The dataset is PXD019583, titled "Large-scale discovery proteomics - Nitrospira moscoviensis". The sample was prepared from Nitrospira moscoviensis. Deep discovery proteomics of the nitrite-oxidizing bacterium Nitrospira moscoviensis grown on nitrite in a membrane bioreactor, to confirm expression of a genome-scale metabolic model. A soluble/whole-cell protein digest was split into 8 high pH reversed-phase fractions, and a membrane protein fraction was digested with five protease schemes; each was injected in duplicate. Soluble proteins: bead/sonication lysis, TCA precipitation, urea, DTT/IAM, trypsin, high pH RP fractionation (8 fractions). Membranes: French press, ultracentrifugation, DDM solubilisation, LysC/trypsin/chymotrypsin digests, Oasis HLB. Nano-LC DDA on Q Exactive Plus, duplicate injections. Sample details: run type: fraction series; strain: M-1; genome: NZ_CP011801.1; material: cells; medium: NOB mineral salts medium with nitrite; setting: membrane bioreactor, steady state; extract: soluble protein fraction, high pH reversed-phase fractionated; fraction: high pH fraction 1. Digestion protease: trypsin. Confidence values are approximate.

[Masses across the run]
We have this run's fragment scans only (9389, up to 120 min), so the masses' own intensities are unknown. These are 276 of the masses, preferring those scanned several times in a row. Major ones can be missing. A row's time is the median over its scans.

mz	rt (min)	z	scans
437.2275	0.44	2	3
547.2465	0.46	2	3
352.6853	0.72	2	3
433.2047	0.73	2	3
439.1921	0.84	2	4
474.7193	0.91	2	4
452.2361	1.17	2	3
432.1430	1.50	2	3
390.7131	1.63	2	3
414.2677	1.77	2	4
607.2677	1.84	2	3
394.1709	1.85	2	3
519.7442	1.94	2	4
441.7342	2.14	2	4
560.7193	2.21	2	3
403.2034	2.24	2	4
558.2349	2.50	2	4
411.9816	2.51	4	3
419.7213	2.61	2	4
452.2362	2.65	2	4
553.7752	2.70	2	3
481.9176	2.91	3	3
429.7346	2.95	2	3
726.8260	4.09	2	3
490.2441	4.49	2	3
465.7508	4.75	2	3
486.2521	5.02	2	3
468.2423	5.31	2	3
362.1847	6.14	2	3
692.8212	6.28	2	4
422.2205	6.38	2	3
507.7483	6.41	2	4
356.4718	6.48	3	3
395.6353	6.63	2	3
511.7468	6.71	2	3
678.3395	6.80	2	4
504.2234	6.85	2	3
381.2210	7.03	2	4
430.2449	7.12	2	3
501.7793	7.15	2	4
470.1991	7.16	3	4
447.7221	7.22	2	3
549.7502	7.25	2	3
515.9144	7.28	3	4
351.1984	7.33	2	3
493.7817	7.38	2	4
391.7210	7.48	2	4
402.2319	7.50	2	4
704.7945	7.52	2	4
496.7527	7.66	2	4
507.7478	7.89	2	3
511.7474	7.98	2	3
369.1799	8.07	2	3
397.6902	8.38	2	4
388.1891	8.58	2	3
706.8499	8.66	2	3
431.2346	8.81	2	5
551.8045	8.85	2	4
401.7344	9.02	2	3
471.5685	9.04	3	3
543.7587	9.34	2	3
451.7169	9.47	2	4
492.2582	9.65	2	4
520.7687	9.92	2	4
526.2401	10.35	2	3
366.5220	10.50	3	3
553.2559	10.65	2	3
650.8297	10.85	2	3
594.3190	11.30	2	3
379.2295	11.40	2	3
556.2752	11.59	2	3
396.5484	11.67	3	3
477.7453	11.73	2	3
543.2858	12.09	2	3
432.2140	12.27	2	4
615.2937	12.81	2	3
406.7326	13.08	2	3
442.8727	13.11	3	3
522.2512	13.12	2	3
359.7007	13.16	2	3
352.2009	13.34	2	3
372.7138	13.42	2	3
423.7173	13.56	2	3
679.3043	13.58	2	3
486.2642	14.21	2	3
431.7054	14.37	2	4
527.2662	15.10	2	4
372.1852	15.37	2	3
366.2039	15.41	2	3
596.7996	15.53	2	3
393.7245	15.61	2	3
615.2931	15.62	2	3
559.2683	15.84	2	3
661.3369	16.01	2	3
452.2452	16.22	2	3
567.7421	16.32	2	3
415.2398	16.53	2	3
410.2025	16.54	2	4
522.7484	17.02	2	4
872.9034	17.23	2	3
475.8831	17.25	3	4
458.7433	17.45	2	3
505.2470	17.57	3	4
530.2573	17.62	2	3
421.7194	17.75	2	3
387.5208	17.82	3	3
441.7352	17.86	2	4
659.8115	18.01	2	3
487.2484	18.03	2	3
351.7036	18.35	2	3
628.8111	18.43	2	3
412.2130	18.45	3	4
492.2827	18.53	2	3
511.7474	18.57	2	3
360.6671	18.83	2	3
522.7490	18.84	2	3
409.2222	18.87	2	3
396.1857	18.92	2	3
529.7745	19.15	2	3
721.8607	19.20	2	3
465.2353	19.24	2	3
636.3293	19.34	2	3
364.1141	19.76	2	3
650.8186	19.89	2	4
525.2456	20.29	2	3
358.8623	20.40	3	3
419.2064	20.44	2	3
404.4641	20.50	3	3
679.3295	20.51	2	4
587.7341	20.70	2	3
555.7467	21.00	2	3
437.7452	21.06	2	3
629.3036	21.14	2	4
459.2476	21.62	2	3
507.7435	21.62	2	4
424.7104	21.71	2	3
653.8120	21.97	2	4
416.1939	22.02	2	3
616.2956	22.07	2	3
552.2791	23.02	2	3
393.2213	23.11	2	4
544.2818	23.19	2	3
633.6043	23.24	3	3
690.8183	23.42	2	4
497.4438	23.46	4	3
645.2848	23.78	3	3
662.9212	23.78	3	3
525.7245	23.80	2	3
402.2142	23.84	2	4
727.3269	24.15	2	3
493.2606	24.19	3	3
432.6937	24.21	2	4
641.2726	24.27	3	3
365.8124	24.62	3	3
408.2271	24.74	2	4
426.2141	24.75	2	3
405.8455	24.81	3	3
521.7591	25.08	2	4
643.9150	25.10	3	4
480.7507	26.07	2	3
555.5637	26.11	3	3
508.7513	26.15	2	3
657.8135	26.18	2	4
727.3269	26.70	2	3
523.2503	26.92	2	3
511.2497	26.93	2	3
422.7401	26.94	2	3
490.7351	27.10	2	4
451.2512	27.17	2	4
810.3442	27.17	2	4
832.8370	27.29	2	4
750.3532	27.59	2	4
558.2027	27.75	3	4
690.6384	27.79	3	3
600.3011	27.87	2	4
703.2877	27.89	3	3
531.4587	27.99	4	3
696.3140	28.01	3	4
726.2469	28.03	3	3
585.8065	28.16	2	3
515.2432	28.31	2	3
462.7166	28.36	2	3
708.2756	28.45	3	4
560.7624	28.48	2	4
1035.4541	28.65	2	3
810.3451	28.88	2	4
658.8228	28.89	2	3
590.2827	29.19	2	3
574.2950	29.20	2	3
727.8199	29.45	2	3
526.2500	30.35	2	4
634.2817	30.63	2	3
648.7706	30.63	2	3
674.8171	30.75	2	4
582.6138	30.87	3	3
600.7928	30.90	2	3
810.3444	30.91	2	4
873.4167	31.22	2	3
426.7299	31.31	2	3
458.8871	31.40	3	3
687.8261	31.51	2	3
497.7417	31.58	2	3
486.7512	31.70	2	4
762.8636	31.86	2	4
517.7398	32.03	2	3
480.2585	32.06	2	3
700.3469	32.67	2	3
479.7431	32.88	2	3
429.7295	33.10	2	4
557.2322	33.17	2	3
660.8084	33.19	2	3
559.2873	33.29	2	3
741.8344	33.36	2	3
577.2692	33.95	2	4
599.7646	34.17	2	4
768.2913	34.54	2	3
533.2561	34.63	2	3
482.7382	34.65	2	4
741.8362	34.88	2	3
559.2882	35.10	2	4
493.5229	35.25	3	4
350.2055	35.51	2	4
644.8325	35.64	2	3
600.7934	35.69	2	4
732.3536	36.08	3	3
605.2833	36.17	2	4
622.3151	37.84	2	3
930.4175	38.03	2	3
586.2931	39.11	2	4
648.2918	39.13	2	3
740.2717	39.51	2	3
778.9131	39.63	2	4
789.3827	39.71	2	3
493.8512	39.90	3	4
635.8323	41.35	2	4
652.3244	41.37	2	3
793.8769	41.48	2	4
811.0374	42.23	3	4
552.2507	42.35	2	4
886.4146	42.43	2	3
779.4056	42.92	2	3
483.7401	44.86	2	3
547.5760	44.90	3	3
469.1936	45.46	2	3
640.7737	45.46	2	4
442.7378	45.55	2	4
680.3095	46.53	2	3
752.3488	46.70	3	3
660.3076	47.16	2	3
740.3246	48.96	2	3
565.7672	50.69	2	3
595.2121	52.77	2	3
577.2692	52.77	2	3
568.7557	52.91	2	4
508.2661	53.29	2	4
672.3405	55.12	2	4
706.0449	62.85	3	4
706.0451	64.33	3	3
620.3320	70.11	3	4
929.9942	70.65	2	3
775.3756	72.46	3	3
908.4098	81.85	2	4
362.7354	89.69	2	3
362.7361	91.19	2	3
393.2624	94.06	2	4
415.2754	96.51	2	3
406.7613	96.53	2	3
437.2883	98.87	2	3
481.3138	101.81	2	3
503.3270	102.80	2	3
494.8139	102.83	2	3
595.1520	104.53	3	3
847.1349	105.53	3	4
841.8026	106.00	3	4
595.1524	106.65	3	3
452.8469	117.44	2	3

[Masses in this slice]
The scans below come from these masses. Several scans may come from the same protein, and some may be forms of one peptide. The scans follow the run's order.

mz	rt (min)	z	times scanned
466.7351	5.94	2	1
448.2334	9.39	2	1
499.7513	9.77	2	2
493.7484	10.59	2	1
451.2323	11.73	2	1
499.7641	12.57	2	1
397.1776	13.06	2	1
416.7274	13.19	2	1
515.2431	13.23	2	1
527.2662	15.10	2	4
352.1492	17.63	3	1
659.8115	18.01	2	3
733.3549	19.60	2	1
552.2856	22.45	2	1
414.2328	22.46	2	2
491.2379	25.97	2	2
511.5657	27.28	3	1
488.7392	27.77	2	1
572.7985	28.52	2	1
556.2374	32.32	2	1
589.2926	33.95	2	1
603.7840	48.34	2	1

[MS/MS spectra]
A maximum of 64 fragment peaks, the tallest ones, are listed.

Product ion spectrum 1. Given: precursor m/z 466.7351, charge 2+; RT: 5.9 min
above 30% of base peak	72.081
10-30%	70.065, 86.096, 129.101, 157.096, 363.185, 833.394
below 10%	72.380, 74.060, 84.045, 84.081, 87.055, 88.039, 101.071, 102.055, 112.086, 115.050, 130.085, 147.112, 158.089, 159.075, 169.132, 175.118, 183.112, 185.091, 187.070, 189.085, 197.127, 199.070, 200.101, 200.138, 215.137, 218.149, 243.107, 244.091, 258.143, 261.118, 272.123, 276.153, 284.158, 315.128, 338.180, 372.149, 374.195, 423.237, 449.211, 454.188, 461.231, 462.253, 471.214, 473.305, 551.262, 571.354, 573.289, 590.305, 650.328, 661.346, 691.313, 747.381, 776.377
Call: VGDAQVSEK
Reliability: 0.99
Explained peaks:
72.081 imm(V)
157.096 b2
129.101 a2
363.185 y3
833.394 y8
147.112 y1
84.081 imm(K-NH3)
661.346 y6
462.253 y4
101.071 imm(Q)
200.101 int(AQ)
272.123 b3
130.085 y1-NH3
776.377 y7
315.128 int(DAQ)
372.149 int(GDAQ)
258.143 y2-H2O
276.153 y2
159.075 int(DA-CO)
573.289 y5-NH3
187.070 int(DA)
84.045 imm(E-H2O)
244.091 int(GDA)
102.055 imm(E)
471.214 b5
590.305 y5
88.039 imm(D)
454.188 b5-NH3

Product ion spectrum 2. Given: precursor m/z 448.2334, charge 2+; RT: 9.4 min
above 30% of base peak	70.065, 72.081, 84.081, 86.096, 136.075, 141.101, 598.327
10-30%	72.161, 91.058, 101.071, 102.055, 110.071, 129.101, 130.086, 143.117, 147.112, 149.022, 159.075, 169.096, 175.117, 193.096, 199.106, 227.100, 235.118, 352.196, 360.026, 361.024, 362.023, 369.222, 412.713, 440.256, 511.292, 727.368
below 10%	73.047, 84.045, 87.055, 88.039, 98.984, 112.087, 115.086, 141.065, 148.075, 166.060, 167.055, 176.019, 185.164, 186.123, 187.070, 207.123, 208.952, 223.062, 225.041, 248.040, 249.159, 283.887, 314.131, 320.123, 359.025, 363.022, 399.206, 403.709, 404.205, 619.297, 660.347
Call: APESAAPPR
Reliability: 0.99
Explained peaks:
70.065 imm(P)
598.327 y6
141.101 a2
169.096 b2
175.117 y1
369.222 y3
727.368 y7
440.256 y4
412.713 y8++
511.292 y5
102.055 imm(E)
352.196 y3-NH3
84.045 imm(E-H2O)
112.087 imm(R-NH3)
403.709 y8-H2O++
314.131 int(PES)

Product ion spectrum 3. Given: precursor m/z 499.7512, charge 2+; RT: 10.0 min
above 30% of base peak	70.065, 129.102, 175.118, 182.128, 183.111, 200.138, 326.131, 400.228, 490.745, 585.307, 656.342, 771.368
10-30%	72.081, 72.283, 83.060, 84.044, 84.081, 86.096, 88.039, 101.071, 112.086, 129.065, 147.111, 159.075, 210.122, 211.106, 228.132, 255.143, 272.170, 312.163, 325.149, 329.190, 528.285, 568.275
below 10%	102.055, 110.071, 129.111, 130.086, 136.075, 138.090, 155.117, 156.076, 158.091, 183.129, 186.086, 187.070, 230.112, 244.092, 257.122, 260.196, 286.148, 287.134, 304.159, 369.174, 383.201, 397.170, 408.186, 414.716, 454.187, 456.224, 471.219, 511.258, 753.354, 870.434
Call: QVDAGQAGPR
Reliability: 0.99
Explained peaks:
771.368 y8
200.138 a2
585.307 y6
490.745 p-H2O++
656.342 y7
400.228 y4
70.065 imm(P)
175.118 y1
326.131 b3-NH3
329.190 y3
72.081 imm(V)
210.122 b2-H2O
101.071 a1
211.106 b2-NH3
84.044 imm(Q-NH3)
325.149 b3-H2O
159.075 int(DA-CO)
528.285 y5
88.039 imm(D)
312.163 y3-NH3
112.086 imm(R-NH3)
255.143 y2-NH3
568.275 y6-NH3
228.132 b2
272.170 y2
129.065 int(AG)
383.201 y4-NH3
187.070 int(DA)
397.170 b4-NH3
244.092 int(DAG)
158.091 y1-NH3
511.258 y5-NH3
257.122 int(AGQ)
454.187 b5-NH3
186.086 int(GQ)
129.111 imm(R)
753.354 y8-H2O
870.434 y9
471.219 b5

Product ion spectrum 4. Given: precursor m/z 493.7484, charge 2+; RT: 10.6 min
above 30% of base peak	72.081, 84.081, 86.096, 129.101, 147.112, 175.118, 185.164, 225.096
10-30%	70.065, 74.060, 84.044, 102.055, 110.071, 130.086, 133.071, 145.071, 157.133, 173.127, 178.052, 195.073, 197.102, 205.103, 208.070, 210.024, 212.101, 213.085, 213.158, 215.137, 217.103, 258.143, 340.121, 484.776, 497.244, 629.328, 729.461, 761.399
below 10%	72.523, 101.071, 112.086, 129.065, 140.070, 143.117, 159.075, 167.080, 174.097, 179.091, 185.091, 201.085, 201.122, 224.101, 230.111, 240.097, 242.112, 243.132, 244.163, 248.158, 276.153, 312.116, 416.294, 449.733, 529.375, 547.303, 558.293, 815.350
Call: SHDVTGLEK with an M+1 precursor
Reliability: 0.99
Explained peaks:
86.096 imm(L/I)
72.081 imm(V)
129.101 y1-H2O
225.096 b2
84.081 imm(K-NH3)
147.112 y1
102.055 imm(E)
130.086 y1-NH3
84.044 imm(E-H2O)
74.060 imm(T)
110.071 imm(H)
258.143 y2-H2O
761.399 y7
197.102 a2
340.121 b3
449.733 y8++
547.303 y5
276.153 y2

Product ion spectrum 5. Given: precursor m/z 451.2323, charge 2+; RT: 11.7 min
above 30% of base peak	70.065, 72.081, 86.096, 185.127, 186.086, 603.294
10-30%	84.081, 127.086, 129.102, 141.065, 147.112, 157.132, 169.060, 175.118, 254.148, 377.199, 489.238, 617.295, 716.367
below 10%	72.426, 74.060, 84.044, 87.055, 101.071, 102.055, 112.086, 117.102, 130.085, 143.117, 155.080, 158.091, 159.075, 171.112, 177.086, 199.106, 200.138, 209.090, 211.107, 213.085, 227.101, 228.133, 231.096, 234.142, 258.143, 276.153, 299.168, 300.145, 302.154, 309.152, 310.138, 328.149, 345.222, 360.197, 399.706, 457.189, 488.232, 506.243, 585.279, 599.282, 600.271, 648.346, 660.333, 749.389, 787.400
Call: ANLPETEK
Reliability: 0.99
Explained peaks:
86.096 imm(L/I)
186.086 b2
603.294 y5
70.065 imm(P)
169.060 b2-NH3
129.102 y1-H2O
377.199 y3
147.112 y1
84.081 imm(K-NH3)
227.101 int(PE)
158.091 a2
200.138 int(NL-CO)
506.243 y4
130.085 y1-NH3
228.133 int(NL)
328.149 int(PET)
457.189 int(PETE)
84.044 imm(E-H2O)
302.154 y5++
585.279 y5-H2O
299.168 b3
258.143 y2-H2O
488.232 y4-H2O
74.060 imm(T)
231.096 int(ET)
199.106 int(PE-CO)
213.085 int(ET-H2O)
209.090 int(PE-H2O)
102.055 imm(E)
87.055 imm(N)
276.153 y2
310.138 int(PET-H2O)
Likely interfering peptide: IAVQEANR (2+), giving y1 175.118, b2 185.127, y3 360.197, y4 489.238, y5 617.295, y6 716.367, y7 787.400

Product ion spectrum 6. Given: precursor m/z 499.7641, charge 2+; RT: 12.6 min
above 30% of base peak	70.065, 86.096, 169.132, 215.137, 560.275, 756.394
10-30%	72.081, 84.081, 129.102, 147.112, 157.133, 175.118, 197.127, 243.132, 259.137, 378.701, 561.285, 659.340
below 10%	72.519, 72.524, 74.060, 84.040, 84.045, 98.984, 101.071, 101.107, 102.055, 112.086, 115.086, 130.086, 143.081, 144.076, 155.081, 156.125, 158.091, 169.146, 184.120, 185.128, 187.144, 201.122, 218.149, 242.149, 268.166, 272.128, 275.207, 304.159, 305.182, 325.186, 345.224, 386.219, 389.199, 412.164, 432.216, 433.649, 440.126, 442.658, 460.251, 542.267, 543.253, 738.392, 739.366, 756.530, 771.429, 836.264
Call: IEPVQQER
Reliability: 0.99
Explained peaks:
86.096 imm(L/I)
756.394 y6
215.137 a2
70.065 imm(P)
560.275 y4
169.132 int(PV-CO)
378.701 y6++
175.118 y1
243.132 b2
72.081 imm(V)
197.127 int(PV)
659.340 y5
432.216 y3
102.055 imm(E)
158.091 y1-NH3
325.186 int(PVQ)
84.045 imm(E-H2O)
543.253 y4-NH3
112.086 imm(R-NH3)
101.071 imm(Q)
739.366 y6-NH3
542.267 y4-H2O
304.159 y2
272.128 y4-NH3++

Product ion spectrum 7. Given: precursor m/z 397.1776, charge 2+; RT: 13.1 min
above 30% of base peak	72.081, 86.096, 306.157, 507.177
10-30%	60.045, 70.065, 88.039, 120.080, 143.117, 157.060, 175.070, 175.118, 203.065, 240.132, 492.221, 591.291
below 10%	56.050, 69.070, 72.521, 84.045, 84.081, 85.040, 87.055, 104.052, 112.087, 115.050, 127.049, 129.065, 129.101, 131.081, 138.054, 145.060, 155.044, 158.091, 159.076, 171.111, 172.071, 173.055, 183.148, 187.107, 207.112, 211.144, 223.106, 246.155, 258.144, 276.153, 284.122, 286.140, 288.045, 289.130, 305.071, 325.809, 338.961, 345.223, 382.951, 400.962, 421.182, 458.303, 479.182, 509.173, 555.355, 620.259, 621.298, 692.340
Call: SDVADMR
Reliability: 0.99
Explained peaks:
72.081 imm(V)
306.157 y2
175.118 y1
175.070 a2
143.117 int(VA-CO)
203.065 b2
60.045 a1
492.221 y4
591.291 y5
88.039 imm(D)
158.091 y1-NH3
421.182 y3
171.111 int(VA)
112.087 imm(R-NH3)
289.130 y2-NH3
104.052 imm(M)
286.140 int(DVA)
284.122 b3-H2O

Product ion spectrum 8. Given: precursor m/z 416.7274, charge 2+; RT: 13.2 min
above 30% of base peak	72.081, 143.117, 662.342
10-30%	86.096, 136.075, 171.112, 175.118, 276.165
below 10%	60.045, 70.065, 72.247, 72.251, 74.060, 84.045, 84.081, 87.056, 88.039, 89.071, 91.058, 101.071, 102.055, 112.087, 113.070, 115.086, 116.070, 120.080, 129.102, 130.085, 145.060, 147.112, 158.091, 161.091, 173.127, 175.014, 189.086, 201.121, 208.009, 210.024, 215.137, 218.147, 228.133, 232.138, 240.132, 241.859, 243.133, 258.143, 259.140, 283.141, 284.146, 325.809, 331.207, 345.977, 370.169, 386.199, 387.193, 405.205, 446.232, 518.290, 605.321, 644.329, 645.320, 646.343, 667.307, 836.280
Call: AVGSLETR
Reliability: 0.99
Explained peaks:
143.117 a2
72.081 imm(V)
662.342 y6
86.096 imm(L/I)
171.112 b2
276.165 y2
175.118 y1
158.091 y1-NH3
74.060 imm(T)
405.205 y3
84.045 imm(E-H2O)
173.127 int(SL-CO)
605.321 y5
644.329 y6-H2O
240.132 int(GSL-H2O)
259.140 y2-NH3
228.133 b3
258.143 int(GSL)
387.193 y3-H2O
112.087 imm(R-NH3)
102.055 imm(E)
518.290 y4
201.121 int(SL)
145.060 int(GS)
215.137 int(LE-CO)
60.045 imm(S)
243.133 int(LE)
645.320 y6-NH3

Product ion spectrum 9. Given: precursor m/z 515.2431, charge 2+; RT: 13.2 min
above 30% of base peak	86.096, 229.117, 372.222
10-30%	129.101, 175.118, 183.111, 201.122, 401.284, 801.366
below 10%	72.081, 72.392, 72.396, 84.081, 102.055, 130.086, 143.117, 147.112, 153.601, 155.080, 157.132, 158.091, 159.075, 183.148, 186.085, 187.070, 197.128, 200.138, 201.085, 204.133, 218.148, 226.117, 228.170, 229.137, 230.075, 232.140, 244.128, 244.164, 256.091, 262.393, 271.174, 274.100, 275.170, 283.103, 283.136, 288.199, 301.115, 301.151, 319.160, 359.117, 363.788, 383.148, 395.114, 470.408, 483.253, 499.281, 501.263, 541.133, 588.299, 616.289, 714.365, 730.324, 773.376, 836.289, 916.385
Call: LDANDEPGAK
Reliability: 0.99
Explained peaks:
86.096 imm(L/I)
372.222 y4
229.117 b2
201.122 a2
129.101 y1-H2O
801.366 y8
84.081 imm(K-NH3)
147.112 y1
483.253 y5-H2O
730.324 y7
616.289 y6
226.117 int(PGA)
159.075 int(DA-CO)
501.263 y5
275.170 y3
130.086 y1-NH3
186.085 int(AN)
301.115 int(DAN)
158.091 int(AN-CO)
187.070 int(DA)
155.080 int(PG)
102.055 imm(E)
230.075 int(ND)
218.148 y2
359.117 int(NDE)
200.138 y2-H2O

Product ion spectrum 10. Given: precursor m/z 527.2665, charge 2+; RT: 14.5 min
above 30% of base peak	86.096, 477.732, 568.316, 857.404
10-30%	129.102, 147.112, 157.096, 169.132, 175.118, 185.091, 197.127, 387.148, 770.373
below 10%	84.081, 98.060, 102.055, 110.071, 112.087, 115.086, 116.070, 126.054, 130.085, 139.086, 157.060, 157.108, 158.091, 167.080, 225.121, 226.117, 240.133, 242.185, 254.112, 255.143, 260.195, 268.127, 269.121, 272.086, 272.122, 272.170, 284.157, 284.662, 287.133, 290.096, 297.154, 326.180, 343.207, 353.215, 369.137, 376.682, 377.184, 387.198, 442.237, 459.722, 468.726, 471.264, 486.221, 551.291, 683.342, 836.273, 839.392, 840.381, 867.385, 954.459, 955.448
Call: VPSSDPQAPR
Reliability: 0.99
Explained peaks:
568.316 y5
857.404 y8
477.732 y9++
387.148 int(PSSD)
185.091 int(PS)
169.132 a2
175.118 y1
770.373 y7
157.096 int(PS-CO)
197.127 b2
272.170 y2
284.662 y5++
954.459 y9
254.112 int(PSS-H2O)
683.342 y6
343.207 y3
167.080 int(PS-H2O)
158.091 y1-NH3
255.143 y2-NH3
486.221 b5
226.117 int(PQ)
297.154 int(PQA)
468.726 y9-H2O++
551.291 y5-NH3
272.122 int(PSS)
471.264 y4
112.087 imm(R-NH3)
839.392 y8-H2O
157.108 y1-H2O
326.180 y3-NH3
272.086 int(SSD-H2O)
290.096 int(SSD)
284.157 b3
376.682 y7-H2O++
840.381 y8-NH3

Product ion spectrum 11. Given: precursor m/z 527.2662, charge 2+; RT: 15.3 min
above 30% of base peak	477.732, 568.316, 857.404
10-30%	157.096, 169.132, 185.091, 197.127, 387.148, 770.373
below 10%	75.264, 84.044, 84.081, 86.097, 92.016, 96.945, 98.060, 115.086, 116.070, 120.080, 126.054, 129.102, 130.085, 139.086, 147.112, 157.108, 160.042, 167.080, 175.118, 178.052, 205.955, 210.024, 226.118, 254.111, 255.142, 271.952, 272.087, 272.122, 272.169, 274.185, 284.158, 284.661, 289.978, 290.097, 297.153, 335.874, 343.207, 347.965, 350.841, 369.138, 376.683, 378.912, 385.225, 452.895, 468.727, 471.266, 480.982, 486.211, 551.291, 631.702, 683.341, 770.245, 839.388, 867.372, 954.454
The same precursor as scan 10. Shared peaks include scan 10's y4, y5, y5++, y6, y7, y8, y9 and y9++.
Call: VPSSDPQAPR
Reliability: 0.99
Explained peaks:
568.316 y5
857.404 y8
477.732 y9++
387.148 int(PSSD)
185.091 int(PS)
169.132 a2
770.373 y7
157.096 int(PS-CO)
197.127 b2
272.169 y2
175.118 y1
254.111 int(PSS-H2O)
954.454 y9
284.661 y5++
683.341 y6
343.207 y3
839.388 y8-H2O
167.080 int(PS-H2O)
272.122 int(PSS)
297.153 int(PQA)
226.118 int(PQ)
551.291 y5-NH3
284.158 b3
255.142 y2-NH3
486.211 b5
272.087 int(SSD-H2O)
471.266 y4
468.727 y9-H2O++
376.683 y7-H2O++
157.108 y1-H2O
84.044 imm(Q-NH3)
290.097 int(SSD)

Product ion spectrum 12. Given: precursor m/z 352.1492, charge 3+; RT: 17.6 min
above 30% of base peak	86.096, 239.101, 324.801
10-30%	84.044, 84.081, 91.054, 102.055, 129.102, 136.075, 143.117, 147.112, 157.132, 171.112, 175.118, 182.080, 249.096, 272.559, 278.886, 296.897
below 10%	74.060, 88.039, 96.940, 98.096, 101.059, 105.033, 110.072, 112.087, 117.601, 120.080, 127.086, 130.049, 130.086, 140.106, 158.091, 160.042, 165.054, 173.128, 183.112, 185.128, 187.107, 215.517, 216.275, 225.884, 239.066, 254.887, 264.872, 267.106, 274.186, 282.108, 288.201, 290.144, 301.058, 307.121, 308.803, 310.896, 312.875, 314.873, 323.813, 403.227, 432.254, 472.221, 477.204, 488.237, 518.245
Call: unknown

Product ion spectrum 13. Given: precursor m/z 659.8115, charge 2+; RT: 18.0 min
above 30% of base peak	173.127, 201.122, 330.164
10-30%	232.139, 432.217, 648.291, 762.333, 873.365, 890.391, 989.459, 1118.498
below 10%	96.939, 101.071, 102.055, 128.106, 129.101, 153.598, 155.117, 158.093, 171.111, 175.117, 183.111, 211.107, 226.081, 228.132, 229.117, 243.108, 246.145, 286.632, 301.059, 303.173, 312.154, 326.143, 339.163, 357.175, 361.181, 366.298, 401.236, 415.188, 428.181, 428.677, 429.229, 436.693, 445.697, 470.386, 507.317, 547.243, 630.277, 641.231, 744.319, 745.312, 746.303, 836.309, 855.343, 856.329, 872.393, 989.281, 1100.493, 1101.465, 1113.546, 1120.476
Call: TVEVQNTDAEGR
Reliability: 0.99
Explained peaks:
173.127 a2
201.122 b2
330.164 b3
890.391 y8
762.333 y7
1118.498 y10
432.217 y4
989.459 y9
232.139 y2
648.291 y6
873.365 y8-NH3
183.111 b2-H2O
101.071 imm(Q)
547.243 y5
229.117 int(VE)
175.117 y1
1100.493 y10-H2O
745.312 y7-NH3
436.693 y8-H2O++
211.107 int(VE-H2O)
361.181 y3
1101.465 y10-NH3
228.132 int(VQ)
339.163 int(EVQ-H2O)
102.055 imm(E)
312.154 b3-H2O
429.229 b4
744.319 y7-H2O
357.175 int(EVQ)
415.188 y4-NH3
630.277 y6-H2O
401.236 a4
445.697 y8++
158.093 y1-NH3
243.108 int(QN)

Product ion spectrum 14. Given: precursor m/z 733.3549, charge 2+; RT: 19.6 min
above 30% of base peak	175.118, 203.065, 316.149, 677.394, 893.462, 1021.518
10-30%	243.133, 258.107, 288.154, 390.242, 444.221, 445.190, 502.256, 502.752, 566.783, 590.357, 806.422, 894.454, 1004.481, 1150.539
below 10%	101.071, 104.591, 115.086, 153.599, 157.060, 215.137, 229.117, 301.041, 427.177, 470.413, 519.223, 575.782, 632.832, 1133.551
Call: SDLEQSESTVSKR
Reliability: 0.99
Explained peaks:
893.462 y8
1021.518 y9
175.118 y1
677.394 y6
316.149 b3
203.065 b2
806.422 y7
390.242 y3
243.133 int(LE)
445.190 b4
1004.481 y9-NH3
502.256 y9-H2O++
502.752 y9-NH3++
566.783 y10-H2O++
590.357 y5
258.107 int(EQ)
288.154 a3
101.071 imm(Q)
215.137 int(LE-CO)
1133.551 y10-NH3
427.177 b4-H2O
575.782 y10++
229.117 int(DL)

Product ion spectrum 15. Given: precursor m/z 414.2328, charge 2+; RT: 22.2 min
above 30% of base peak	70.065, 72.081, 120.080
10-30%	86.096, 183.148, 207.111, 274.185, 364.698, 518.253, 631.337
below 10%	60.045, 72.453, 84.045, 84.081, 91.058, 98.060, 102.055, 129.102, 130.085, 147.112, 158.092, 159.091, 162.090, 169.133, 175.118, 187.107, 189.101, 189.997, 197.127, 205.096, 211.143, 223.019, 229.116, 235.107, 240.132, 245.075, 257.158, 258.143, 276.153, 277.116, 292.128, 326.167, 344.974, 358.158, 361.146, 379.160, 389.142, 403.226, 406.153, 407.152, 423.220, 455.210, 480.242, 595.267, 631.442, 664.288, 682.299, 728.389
Call: VPIDEVR
Reliability: 0.99
Explained peaks:
70.065 imm(P)
72.081 imm(V)
183.148 int(PI-CO)
518.253 y4
364.698 y6++
631.337 y5
274.185 y2
86.096 imm(L/I)
175.118 y1
169.133 a2
403.226 y3
728.389 y6
211.143 int(PI)
197.127 b2
326.167 int(PID)
102.055 imm(E)
245.075 int(DE)
455.210 int(PIDE)
158.092 y1-NH3
257.158 y2-NH3
84.045 imm(E-H2O)
358.158 int(IDE)
229.116 int(ID)

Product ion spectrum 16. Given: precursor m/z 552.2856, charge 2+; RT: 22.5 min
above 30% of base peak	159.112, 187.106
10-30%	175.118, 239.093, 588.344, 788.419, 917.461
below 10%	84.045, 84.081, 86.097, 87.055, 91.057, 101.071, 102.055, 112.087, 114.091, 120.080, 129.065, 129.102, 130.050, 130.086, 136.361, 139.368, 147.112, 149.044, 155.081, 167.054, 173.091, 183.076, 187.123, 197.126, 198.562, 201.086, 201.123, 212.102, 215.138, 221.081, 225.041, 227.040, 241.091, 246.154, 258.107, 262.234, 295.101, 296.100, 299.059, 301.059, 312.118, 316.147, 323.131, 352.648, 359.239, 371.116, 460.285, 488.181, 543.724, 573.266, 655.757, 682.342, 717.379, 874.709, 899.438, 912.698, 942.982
Call: SVEAEQTLAR
Reliability: 0.99
Explained peaks:
159.112 a2
187.106 b2
917.461 y8
788.419 y7
588.344 y5
175.118 y1
246.154 y2
717.379 y6
460.285 y4
102.055 imm(E)
86.097 imm(L/I)
183.076 int(EA-H2O)
84.045 imm(E-H2O)
201.086 int(EA)
316.147 b3
359.239 y3
101.071 imm(Q)
173.091 int(EA-CO)
112.087 imm(R-NH3)
215.138 int(TL)
258.107 int(EQ)
197.126 int(TL-H2O)

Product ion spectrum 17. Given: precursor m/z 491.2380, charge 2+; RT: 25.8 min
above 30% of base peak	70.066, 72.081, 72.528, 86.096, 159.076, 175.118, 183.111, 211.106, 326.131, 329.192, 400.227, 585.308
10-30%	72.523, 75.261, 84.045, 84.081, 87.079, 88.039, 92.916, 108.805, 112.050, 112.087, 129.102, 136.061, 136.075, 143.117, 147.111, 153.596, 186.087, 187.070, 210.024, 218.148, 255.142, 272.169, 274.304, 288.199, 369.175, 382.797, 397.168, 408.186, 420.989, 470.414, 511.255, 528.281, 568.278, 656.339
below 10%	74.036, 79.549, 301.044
Relative to scan 3, this peptide measures about 17.03 Da lighter. Recurring here: that scan's y1, y2, y3, y4, y5, y6 and y7. Moved by the same mass: that scan's b2 to 211.106.
Call: [-17.0265]-QVDAGQAGPR
Reliability: 0.99
Explained peaks:
585.308 y6
183.111 a2
326.131 b3
329.192 y3
400.227 y4
211.106 b2
175.118 y1
72.081 imm(V)
70.066 imm(P)
159.076 int(DA-CO)
187.070 int(DA)
88.039 imm(D)
397.168 b4
528.281 y5
568.278 y6-NH3
112.087 imm(R-NH3)
656.339 y7
255.142 y2-NH3
84.045 a1
511.255 y5-NH3
186.087 int(GQ)
272.169 y2
369.175 a4

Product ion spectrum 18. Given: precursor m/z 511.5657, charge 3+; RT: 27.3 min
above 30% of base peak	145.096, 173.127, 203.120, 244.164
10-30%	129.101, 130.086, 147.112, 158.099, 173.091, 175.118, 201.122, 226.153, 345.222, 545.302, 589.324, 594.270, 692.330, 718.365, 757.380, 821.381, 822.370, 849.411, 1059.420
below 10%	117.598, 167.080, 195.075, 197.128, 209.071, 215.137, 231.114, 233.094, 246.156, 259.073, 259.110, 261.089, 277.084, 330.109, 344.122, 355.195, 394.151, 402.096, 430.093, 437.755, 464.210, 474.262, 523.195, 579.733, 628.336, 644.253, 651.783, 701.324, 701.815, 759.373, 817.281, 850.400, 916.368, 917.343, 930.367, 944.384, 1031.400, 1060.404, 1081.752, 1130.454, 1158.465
Call: MVDDRGDEEIEPK
Reliability: 0.85
Other possibilities: none of these - 0.15
Explained peaks:
244.164 y2
203.120 a2
129.101 y1-H2O
147.112 y1
226.153 y2-H2O
130.086 y1-NH3
594.270 y10++
355.195 y3-H2O
651.783 y11++
701.324 y12++
231.114 b2

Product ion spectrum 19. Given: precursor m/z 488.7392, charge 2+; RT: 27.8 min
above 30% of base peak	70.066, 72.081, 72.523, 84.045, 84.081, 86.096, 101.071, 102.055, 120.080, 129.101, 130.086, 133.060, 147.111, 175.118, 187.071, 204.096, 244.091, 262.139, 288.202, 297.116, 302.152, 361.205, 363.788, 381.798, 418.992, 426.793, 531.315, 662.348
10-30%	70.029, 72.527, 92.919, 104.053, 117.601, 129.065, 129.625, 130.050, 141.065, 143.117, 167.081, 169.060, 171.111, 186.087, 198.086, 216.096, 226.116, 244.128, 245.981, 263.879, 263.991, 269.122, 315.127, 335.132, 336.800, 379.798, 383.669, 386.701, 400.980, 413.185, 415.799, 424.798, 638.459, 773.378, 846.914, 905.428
Call: AN[+0.9840]QMGLVDK
Reliability: 0.95
Other possibilities: ANQ[+0.9840]MGLVDK - 0.05
Same sequence; the site is what is uncertain.
Explained peaks (top candidate):
262.139 y2
662.348 y6
86.096 imm(L/I)
531.315 y5
129.101 y1-H2O
147.111 y1
84.081 imm(K-NH3)
361.205 y3
187.071 b2
101.071 imm(Q)
302.152 int(MGL)
72.081 imm(V)
84.045 imm(Q-NH3)
130.086 y1-NH3
297.116 b3-H2O
773.378 y7-NH3
315.127 b3
244.128 y2-H2O
905.428 y8
169.060 b2-H2O
104.053 imm(M)
386.701 y7-H2O++

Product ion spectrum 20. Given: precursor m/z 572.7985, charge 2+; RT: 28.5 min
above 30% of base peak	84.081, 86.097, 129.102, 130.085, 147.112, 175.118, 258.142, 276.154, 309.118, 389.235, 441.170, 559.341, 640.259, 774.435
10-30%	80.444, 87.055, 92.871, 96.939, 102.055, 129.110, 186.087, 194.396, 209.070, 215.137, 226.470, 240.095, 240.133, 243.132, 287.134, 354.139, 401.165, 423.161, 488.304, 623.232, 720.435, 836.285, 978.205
Call: QGANSQAVIEK
Reliability: 0.99
Explained peaks:
147.112 y1
389.235 y3
276.154 y2
86.097 imm(L/I)
129.102 y1-H2O
258.142 y2-H2O
559.341 y5
640.259 b7-NH3
84.081 imm(K-NH3)
441.170 b5-NH3
774.435 y7
130.085 y1-NH3
215.137 int(IE-CO)
354.139 b4-NH3
102.055 imm(E)
186.087 b2
488.304 y4
287.134 int(SQA)
87.055 imm(N)
240.095 b3-NH3
243.132 int(IE)

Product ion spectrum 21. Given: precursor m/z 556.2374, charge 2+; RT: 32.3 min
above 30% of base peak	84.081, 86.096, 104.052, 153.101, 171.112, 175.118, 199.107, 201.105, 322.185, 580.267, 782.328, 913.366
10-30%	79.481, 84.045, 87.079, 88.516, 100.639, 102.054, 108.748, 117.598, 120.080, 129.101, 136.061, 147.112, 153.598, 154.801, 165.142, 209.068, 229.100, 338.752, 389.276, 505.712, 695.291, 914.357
Call: TPMSDEEFR
Reliability: 0.99
Explained peaks:
782.328 y6
913.366 y7
104.052 imm(M)
580.267 y4
201.105 int(PM-CO)
171.112 a2
322.185 y2
175.118 y1
199.107 b2
505.712 y8++
120.080 imm(F)
84.045 imm(E-H2O)
695.291 y5
102.054 imm(E)
229.100 int(PM)

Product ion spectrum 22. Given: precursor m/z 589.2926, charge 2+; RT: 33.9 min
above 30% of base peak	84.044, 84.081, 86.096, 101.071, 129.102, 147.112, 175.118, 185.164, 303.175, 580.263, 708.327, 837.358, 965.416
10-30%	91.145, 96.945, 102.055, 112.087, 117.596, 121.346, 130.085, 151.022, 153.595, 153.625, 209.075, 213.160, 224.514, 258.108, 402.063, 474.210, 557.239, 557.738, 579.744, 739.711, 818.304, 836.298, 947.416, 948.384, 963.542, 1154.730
Call: VLQEQEFER
Reliability: 0.99
Explained peaks:
185.164 a2
86.096 imm(L/I)
101.071 imm(Q)
175.118 y1
837.358 y6
965.416 y7
84.044 imm(E-H2O)
708.327 y5
580.263 y4
474.210 y7-H2O++
102.055 imm(E)
948.384 y7-NH3
947.416 y7-H2O
258.108 int(QE)
213.160 b2
112.087 imm(R-NH3)

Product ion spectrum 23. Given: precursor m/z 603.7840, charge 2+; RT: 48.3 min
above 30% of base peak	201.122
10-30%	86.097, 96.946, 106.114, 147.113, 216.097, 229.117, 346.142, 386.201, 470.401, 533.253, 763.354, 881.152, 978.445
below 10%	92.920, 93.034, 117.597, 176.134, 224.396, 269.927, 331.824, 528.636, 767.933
Call: DLSQMVEEQK
Reliability: 0.90
Explained peaks:
201.122 a2
229.117 b2
216.097 int(SQ)
978.445 y8
763.354 y6
86.097 imm(L/I)
386.201 y3-H2O
147.113 y1
533.253 y4

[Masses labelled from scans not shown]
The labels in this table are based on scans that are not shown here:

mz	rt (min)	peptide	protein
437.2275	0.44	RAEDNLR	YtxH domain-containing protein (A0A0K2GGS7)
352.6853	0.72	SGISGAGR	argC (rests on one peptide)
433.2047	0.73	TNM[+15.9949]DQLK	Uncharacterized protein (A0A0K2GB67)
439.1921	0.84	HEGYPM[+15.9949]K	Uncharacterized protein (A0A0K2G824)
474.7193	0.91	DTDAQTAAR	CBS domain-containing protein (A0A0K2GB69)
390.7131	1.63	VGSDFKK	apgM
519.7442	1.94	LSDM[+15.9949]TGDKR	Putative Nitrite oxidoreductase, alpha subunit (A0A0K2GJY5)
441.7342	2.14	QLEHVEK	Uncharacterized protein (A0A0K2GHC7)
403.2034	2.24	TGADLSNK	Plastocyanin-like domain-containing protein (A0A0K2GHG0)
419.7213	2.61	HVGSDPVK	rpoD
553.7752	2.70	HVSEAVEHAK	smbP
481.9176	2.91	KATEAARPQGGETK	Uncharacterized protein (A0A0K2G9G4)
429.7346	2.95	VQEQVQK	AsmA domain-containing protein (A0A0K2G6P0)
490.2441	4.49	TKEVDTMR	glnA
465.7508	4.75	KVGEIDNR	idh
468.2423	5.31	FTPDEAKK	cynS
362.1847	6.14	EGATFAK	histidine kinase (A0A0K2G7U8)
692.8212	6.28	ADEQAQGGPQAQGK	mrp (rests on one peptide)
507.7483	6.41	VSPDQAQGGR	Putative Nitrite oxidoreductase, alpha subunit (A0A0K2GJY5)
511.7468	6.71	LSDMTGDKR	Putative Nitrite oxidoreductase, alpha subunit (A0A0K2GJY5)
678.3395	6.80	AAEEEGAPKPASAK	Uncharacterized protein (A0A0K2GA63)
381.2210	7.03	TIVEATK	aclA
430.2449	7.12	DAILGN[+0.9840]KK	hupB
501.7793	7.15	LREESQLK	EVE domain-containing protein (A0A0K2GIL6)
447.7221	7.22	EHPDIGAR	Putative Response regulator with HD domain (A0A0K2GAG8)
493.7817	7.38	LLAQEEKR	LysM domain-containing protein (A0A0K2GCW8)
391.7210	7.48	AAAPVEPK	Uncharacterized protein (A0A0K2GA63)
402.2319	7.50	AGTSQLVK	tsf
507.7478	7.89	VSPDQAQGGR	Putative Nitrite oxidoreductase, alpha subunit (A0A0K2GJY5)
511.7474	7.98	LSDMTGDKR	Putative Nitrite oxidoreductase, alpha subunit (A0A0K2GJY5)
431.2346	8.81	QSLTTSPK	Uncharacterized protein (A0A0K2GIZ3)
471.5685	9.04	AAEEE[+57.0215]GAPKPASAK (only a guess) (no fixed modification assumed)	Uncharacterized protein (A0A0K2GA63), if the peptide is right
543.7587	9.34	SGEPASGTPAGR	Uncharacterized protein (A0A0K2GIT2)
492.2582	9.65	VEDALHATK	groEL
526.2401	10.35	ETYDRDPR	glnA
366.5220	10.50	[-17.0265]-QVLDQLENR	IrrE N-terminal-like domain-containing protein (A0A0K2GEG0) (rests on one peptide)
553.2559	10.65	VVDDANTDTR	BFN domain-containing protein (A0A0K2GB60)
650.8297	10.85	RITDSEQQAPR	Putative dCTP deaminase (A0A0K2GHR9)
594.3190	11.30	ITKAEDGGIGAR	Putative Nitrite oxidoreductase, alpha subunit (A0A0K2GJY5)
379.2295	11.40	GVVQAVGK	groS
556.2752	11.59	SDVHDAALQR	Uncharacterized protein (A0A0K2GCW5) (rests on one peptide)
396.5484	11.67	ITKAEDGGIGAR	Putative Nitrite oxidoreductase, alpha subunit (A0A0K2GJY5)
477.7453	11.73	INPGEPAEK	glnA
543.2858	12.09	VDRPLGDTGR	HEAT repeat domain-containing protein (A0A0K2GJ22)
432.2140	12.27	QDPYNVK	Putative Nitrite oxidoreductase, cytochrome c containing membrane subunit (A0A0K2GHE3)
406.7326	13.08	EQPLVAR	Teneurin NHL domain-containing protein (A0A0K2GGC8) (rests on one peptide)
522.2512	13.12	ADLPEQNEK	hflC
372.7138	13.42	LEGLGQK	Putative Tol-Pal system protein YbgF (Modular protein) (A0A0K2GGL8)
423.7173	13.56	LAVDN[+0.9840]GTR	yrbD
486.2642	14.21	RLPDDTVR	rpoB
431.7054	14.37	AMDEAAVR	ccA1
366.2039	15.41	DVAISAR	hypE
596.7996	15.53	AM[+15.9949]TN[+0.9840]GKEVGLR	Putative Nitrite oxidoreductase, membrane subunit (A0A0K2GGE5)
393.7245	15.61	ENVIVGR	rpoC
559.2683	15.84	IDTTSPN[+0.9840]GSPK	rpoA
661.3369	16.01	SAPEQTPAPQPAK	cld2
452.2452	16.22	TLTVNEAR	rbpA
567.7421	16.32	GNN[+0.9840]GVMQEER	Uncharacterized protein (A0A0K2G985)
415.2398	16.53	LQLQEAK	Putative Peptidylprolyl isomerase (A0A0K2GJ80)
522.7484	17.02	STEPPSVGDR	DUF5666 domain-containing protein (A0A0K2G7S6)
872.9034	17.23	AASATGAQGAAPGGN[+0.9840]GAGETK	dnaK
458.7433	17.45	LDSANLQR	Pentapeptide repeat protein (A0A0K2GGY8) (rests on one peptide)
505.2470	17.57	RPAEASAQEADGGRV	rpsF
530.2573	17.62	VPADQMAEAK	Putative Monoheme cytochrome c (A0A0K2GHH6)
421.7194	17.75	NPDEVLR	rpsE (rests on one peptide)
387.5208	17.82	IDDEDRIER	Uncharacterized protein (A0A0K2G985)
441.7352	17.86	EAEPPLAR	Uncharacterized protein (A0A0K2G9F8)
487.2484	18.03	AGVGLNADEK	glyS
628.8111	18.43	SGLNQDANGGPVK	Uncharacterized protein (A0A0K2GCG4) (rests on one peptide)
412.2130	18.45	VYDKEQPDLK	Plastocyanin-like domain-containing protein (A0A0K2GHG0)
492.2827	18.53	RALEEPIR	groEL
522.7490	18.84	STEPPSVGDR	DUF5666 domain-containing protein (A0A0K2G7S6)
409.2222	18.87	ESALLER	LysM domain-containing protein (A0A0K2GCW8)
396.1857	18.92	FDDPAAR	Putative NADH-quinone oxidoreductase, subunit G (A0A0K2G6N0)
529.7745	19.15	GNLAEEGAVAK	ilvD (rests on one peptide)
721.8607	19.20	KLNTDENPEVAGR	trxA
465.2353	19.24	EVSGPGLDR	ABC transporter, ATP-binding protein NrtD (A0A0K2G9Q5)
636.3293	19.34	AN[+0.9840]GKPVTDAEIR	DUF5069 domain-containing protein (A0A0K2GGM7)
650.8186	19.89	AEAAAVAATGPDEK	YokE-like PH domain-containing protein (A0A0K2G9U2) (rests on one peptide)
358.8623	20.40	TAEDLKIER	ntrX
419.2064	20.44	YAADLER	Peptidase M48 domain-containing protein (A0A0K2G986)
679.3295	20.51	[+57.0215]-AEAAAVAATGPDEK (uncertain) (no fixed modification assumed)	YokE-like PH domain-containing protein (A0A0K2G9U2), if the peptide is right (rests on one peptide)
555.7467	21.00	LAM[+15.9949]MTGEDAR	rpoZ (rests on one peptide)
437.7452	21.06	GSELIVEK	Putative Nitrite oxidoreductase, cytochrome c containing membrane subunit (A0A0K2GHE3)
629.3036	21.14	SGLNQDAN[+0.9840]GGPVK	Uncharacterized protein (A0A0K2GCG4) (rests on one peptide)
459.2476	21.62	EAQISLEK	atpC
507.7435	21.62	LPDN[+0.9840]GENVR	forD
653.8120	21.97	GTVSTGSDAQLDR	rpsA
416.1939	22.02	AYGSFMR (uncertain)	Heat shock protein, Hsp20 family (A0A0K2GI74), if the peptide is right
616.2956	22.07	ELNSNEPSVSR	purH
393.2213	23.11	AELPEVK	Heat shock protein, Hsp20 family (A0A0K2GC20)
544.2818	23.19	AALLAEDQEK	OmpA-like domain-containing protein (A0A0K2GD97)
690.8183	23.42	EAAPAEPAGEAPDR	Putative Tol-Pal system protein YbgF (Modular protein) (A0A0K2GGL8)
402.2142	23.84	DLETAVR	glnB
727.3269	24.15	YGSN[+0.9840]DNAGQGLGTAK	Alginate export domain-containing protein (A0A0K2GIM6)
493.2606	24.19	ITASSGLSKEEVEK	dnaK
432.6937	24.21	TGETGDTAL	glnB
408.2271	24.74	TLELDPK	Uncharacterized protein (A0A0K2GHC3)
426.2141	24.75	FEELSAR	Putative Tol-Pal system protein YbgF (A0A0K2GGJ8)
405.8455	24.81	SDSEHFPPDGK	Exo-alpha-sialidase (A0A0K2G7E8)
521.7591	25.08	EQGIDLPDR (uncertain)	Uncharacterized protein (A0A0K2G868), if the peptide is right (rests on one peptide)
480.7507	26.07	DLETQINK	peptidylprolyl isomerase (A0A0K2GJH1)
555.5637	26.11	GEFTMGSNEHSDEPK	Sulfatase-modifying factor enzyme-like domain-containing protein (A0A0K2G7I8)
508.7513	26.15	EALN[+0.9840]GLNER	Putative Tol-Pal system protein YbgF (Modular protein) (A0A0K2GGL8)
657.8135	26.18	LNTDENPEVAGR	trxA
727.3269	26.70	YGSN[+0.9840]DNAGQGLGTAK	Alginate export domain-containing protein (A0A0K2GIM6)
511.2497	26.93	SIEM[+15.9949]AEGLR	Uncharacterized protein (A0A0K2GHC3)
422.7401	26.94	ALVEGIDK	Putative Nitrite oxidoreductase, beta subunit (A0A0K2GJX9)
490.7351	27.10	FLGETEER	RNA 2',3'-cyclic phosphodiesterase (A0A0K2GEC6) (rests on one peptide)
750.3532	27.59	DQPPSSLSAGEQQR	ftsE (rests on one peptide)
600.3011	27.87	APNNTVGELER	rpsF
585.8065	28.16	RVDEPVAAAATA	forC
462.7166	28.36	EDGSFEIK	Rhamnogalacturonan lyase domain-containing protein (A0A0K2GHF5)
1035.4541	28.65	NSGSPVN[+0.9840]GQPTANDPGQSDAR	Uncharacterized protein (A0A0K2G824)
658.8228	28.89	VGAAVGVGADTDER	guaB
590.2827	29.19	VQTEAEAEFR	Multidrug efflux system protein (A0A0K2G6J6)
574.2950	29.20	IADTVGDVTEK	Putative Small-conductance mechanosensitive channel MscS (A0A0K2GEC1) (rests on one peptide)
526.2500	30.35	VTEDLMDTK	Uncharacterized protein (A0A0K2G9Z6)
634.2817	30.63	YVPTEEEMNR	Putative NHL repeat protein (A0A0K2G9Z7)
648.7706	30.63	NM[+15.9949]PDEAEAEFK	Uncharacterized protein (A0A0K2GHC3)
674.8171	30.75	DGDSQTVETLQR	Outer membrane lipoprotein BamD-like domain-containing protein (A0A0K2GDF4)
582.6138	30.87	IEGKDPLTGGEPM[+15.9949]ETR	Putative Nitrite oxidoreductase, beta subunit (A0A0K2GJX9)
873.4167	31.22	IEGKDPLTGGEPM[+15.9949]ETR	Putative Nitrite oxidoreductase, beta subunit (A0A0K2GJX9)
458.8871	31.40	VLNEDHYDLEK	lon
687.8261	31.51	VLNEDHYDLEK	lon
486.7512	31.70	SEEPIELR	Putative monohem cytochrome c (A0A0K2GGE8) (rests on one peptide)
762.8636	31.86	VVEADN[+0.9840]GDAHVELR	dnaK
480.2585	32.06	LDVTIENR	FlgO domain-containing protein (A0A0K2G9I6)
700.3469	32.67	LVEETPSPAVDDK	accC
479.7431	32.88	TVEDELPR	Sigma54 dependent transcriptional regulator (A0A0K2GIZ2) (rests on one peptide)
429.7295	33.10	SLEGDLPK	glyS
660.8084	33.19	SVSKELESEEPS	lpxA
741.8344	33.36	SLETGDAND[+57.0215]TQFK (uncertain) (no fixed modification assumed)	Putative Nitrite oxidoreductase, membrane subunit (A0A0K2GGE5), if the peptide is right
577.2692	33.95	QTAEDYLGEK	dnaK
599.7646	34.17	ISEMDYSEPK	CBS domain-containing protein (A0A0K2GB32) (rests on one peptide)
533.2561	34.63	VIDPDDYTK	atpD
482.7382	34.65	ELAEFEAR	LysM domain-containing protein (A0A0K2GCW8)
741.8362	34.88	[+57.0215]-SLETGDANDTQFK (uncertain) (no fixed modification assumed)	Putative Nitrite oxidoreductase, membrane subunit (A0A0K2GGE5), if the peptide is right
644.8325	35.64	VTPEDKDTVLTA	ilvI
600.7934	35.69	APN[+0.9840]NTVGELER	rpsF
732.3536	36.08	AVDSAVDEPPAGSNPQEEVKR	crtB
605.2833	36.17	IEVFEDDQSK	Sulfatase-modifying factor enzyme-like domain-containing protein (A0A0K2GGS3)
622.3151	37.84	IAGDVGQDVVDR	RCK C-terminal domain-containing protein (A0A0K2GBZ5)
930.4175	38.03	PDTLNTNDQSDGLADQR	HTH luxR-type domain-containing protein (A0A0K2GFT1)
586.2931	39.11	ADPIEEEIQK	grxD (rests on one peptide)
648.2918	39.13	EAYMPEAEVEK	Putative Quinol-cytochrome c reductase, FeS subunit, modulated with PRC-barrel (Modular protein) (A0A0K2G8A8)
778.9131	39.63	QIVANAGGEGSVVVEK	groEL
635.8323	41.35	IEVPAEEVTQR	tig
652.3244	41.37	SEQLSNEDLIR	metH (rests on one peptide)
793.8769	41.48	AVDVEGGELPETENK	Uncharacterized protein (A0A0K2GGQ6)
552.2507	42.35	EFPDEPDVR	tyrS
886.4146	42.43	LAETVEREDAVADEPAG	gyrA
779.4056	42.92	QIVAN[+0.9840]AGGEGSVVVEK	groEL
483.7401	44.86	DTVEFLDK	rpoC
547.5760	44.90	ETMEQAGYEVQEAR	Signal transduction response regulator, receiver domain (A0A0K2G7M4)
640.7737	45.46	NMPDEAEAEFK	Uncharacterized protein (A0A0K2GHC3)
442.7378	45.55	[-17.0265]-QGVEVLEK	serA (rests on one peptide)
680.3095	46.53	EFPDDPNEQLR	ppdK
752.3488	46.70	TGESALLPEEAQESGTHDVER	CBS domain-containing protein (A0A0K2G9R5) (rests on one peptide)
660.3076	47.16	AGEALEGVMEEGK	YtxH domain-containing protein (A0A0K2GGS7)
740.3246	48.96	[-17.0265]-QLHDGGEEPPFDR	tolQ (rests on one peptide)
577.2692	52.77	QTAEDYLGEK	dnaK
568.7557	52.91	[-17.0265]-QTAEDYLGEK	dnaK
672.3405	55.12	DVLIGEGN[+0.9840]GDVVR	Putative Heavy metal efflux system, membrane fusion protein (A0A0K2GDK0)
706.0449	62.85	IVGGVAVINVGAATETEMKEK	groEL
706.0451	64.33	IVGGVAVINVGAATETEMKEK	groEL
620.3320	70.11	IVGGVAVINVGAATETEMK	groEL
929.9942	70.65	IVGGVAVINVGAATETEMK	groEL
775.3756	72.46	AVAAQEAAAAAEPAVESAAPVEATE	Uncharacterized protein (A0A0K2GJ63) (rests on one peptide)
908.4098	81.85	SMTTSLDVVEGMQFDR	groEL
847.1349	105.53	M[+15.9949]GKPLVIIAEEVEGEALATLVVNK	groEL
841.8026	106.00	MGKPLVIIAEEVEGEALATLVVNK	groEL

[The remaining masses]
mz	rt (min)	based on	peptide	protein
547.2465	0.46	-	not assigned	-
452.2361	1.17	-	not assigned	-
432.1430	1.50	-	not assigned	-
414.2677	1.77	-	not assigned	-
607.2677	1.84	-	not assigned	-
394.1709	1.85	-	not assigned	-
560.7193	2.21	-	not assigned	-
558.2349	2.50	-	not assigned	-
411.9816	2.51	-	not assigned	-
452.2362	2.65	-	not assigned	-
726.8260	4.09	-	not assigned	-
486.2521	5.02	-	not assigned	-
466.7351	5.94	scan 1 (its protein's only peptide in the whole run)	VGDAQVSEK	murB (rests on one peptide)
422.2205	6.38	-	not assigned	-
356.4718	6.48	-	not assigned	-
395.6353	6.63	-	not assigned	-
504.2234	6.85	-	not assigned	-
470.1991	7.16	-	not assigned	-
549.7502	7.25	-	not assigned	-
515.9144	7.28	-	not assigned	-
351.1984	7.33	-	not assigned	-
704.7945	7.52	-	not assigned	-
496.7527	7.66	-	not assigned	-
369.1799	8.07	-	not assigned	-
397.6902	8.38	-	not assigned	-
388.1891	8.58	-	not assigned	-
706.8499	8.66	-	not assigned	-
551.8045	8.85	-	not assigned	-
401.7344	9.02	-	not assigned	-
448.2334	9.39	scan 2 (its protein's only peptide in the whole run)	APESAAPPR	accD (rests on one peptide)
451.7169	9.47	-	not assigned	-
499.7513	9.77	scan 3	QVDAGQAGPR	nusG
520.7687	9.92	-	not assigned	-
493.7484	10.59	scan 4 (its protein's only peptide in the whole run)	SHDVTGLEK with an M+1 precursor	PilZ domain-containing protein (A0A0K2GI58) (rests on one peptide)
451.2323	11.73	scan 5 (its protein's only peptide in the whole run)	ANLPETEK	Uncharacterized protein (A0A0K2G8Y3) (rests on one peptide)
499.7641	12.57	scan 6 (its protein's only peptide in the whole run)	IEPVQQER	PilZ domain-containing protein (A0A0K2GI58) (rests on one peptide)
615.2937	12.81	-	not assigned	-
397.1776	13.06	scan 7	SDVADMR	pepA
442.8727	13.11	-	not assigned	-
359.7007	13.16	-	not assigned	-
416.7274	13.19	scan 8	AVGSLETR	Putative DNA recombination protein RmuC (A0A0K2G795)
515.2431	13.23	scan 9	LDANDEPGAK	Uncharacterized protein (A0A0K2GB22)
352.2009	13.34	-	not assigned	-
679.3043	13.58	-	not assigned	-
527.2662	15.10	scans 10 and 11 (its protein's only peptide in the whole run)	VPSSDPQAPR	DUF1015 domain-containing protein (A0A0K2GH05) (rests on one peptide)
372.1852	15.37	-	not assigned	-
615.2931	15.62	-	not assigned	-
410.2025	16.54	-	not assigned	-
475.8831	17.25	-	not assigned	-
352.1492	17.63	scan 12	not assigned	-
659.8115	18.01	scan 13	TVEVQNTDAEGR	pepA
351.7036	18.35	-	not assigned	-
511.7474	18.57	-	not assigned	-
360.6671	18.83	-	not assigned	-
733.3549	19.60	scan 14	SDLEQSESTVSKR	Sigma-54 dependent transcriptional regulator (A0A0K2G6I8)
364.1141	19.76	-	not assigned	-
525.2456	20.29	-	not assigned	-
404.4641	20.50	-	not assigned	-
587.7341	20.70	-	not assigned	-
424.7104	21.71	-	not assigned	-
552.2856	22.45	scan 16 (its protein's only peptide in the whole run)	SVEAEQTLAR	Uncharacterized protein (A0A0K2G7P9) (rests on one peptide)
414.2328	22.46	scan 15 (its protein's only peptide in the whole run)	VPIDEVR	Uncharacterized protein (A0A0K2GFL3) (rests on one peptide)
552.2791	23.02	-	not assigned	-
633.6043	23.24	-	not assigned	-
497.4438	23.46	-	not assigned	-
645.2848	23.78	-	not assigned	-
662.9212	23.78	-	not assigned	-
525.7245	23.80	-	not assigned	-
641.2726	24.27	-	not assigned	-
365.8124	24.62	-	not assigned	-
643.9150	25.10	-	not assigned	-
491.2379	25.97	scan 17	[-17.0265]-QVDAGQAGPR	nusG
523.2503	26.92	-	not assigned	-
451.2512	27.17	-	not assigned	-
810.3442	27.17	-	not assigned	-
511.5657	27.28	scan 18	MVDDRGDEEIEPK	Uncharacterized protein (A0A0K2GB22)
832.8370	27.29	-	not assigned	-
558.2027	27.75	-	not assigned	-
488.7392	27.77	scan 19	AN[+0.9840]QMGLVDK (site uncertain)	nusG
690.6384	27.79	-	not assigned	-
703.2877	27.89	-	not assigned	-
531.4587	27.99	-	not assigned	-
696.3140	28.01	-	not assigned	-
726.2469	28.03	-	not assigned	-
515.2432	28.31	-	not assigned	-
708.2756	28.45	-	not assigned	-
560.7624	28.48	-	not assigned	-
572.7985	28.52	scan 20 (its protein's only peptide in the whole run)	QGANSQAVIEK	Cytochrome c-552/4 domain-containing protein (A0A0K2GGD7) (rests on one peptide)
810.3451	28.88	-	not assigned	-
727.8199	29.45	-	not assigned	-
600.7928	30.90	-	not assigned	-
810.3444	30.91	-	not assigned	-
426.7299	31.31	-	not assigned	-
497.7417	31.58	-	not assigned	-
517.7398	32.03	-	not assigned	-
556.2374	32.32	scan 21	TPMSDEEFR	zwf1
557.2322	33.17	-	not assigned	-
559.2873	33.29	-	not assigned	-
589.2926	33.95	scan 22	VLQEQEFER	Sigma-54 dependent transcriptional regulator (A0A0K2G6I8)
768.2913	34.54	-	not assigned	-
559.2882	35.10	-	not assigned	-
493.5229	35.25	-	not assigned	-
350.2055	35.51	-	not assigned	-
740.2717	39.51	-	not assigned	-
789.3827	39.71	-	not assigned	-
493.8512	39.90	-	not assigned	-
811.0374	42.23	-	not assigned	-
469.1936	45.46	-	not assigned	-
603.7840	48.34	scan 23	DLSQMVEEQK	Sigma-54 dependent transcriptional regulator (A0A0K2G6I8)
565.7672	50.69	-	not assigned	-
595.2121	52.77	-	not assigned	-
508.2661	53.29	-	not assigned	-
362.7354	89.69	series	probably a PEG-type polymer or detergent, one of a series 44.026 Da apart in neutral mass	-
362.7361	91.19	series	probably a PEG-type polymer or detergent, one of a series 44.026 Da apart in neutral mass	-
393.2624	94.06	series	probably a PEG-type polymer or detergent, one of a series 44.026 Da apart in neutral mass	-
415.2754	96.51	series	probably a PEG-type polymer or detergent, one of a series 44.026 Da apart in neutral mass	-
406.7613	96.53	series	probably a PEG-type polymer or detergent, one of a series 44.026 Da apart in neutral mass	-
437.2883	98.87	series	probably a PEG-type polymer or detergent, one of a series 44.026 Da apart in neutral mass	-
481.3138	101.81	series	probably a PEG-type polymer or detergent, one of a series 44.026 Da apart in neutral mass	-
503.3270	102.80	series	probably a PEG-type polymer or detergent, one of a series 44.026 Da apart in neutral mass	-
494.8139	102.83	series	probably a PEG-type polymer or detergent, one of a series 44.026 Da apart in neutral mass	-
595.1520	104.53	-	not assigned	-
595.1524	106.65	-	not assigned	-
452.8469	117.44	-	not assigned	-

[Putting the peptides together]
- Scans 3, 17 and 19: 2 peptides of Transcription termination/antitermination protein NusG (nusG, A0A0K2G9J3). These scans cover residues 26-34 and 111-120 of its 178 residues.
- Scans 4 and 6: 2 peptides of PilZ domain-containing protein (NITMOv2_3916, A0A0K2GI58). These scans cover residues 2-10 and 104-111 of its 139 residues.
- Scans 7 and 13: 2 peptides of Probable cytosol aminopeptidase (pepA, A0A0K2G6Y2). These scans cover residues 345-356 and 432-438 of its 502 residues.
- Scans 9 and 18: 2 peptides of Uncharacterized protein (NITMOv2_1725, A0A0K2GB22). These scans cover residues 145-157 and 402-411 of its 851 residues.
- Scans 14, 22 and 23: 3 peptides of Sigma-54 dependent transcriptional regulator (NITMOv2_0015, A0A0K2G6I8). These scans cover residues 308-320, 524-532 and 552-561 of its 718 residues.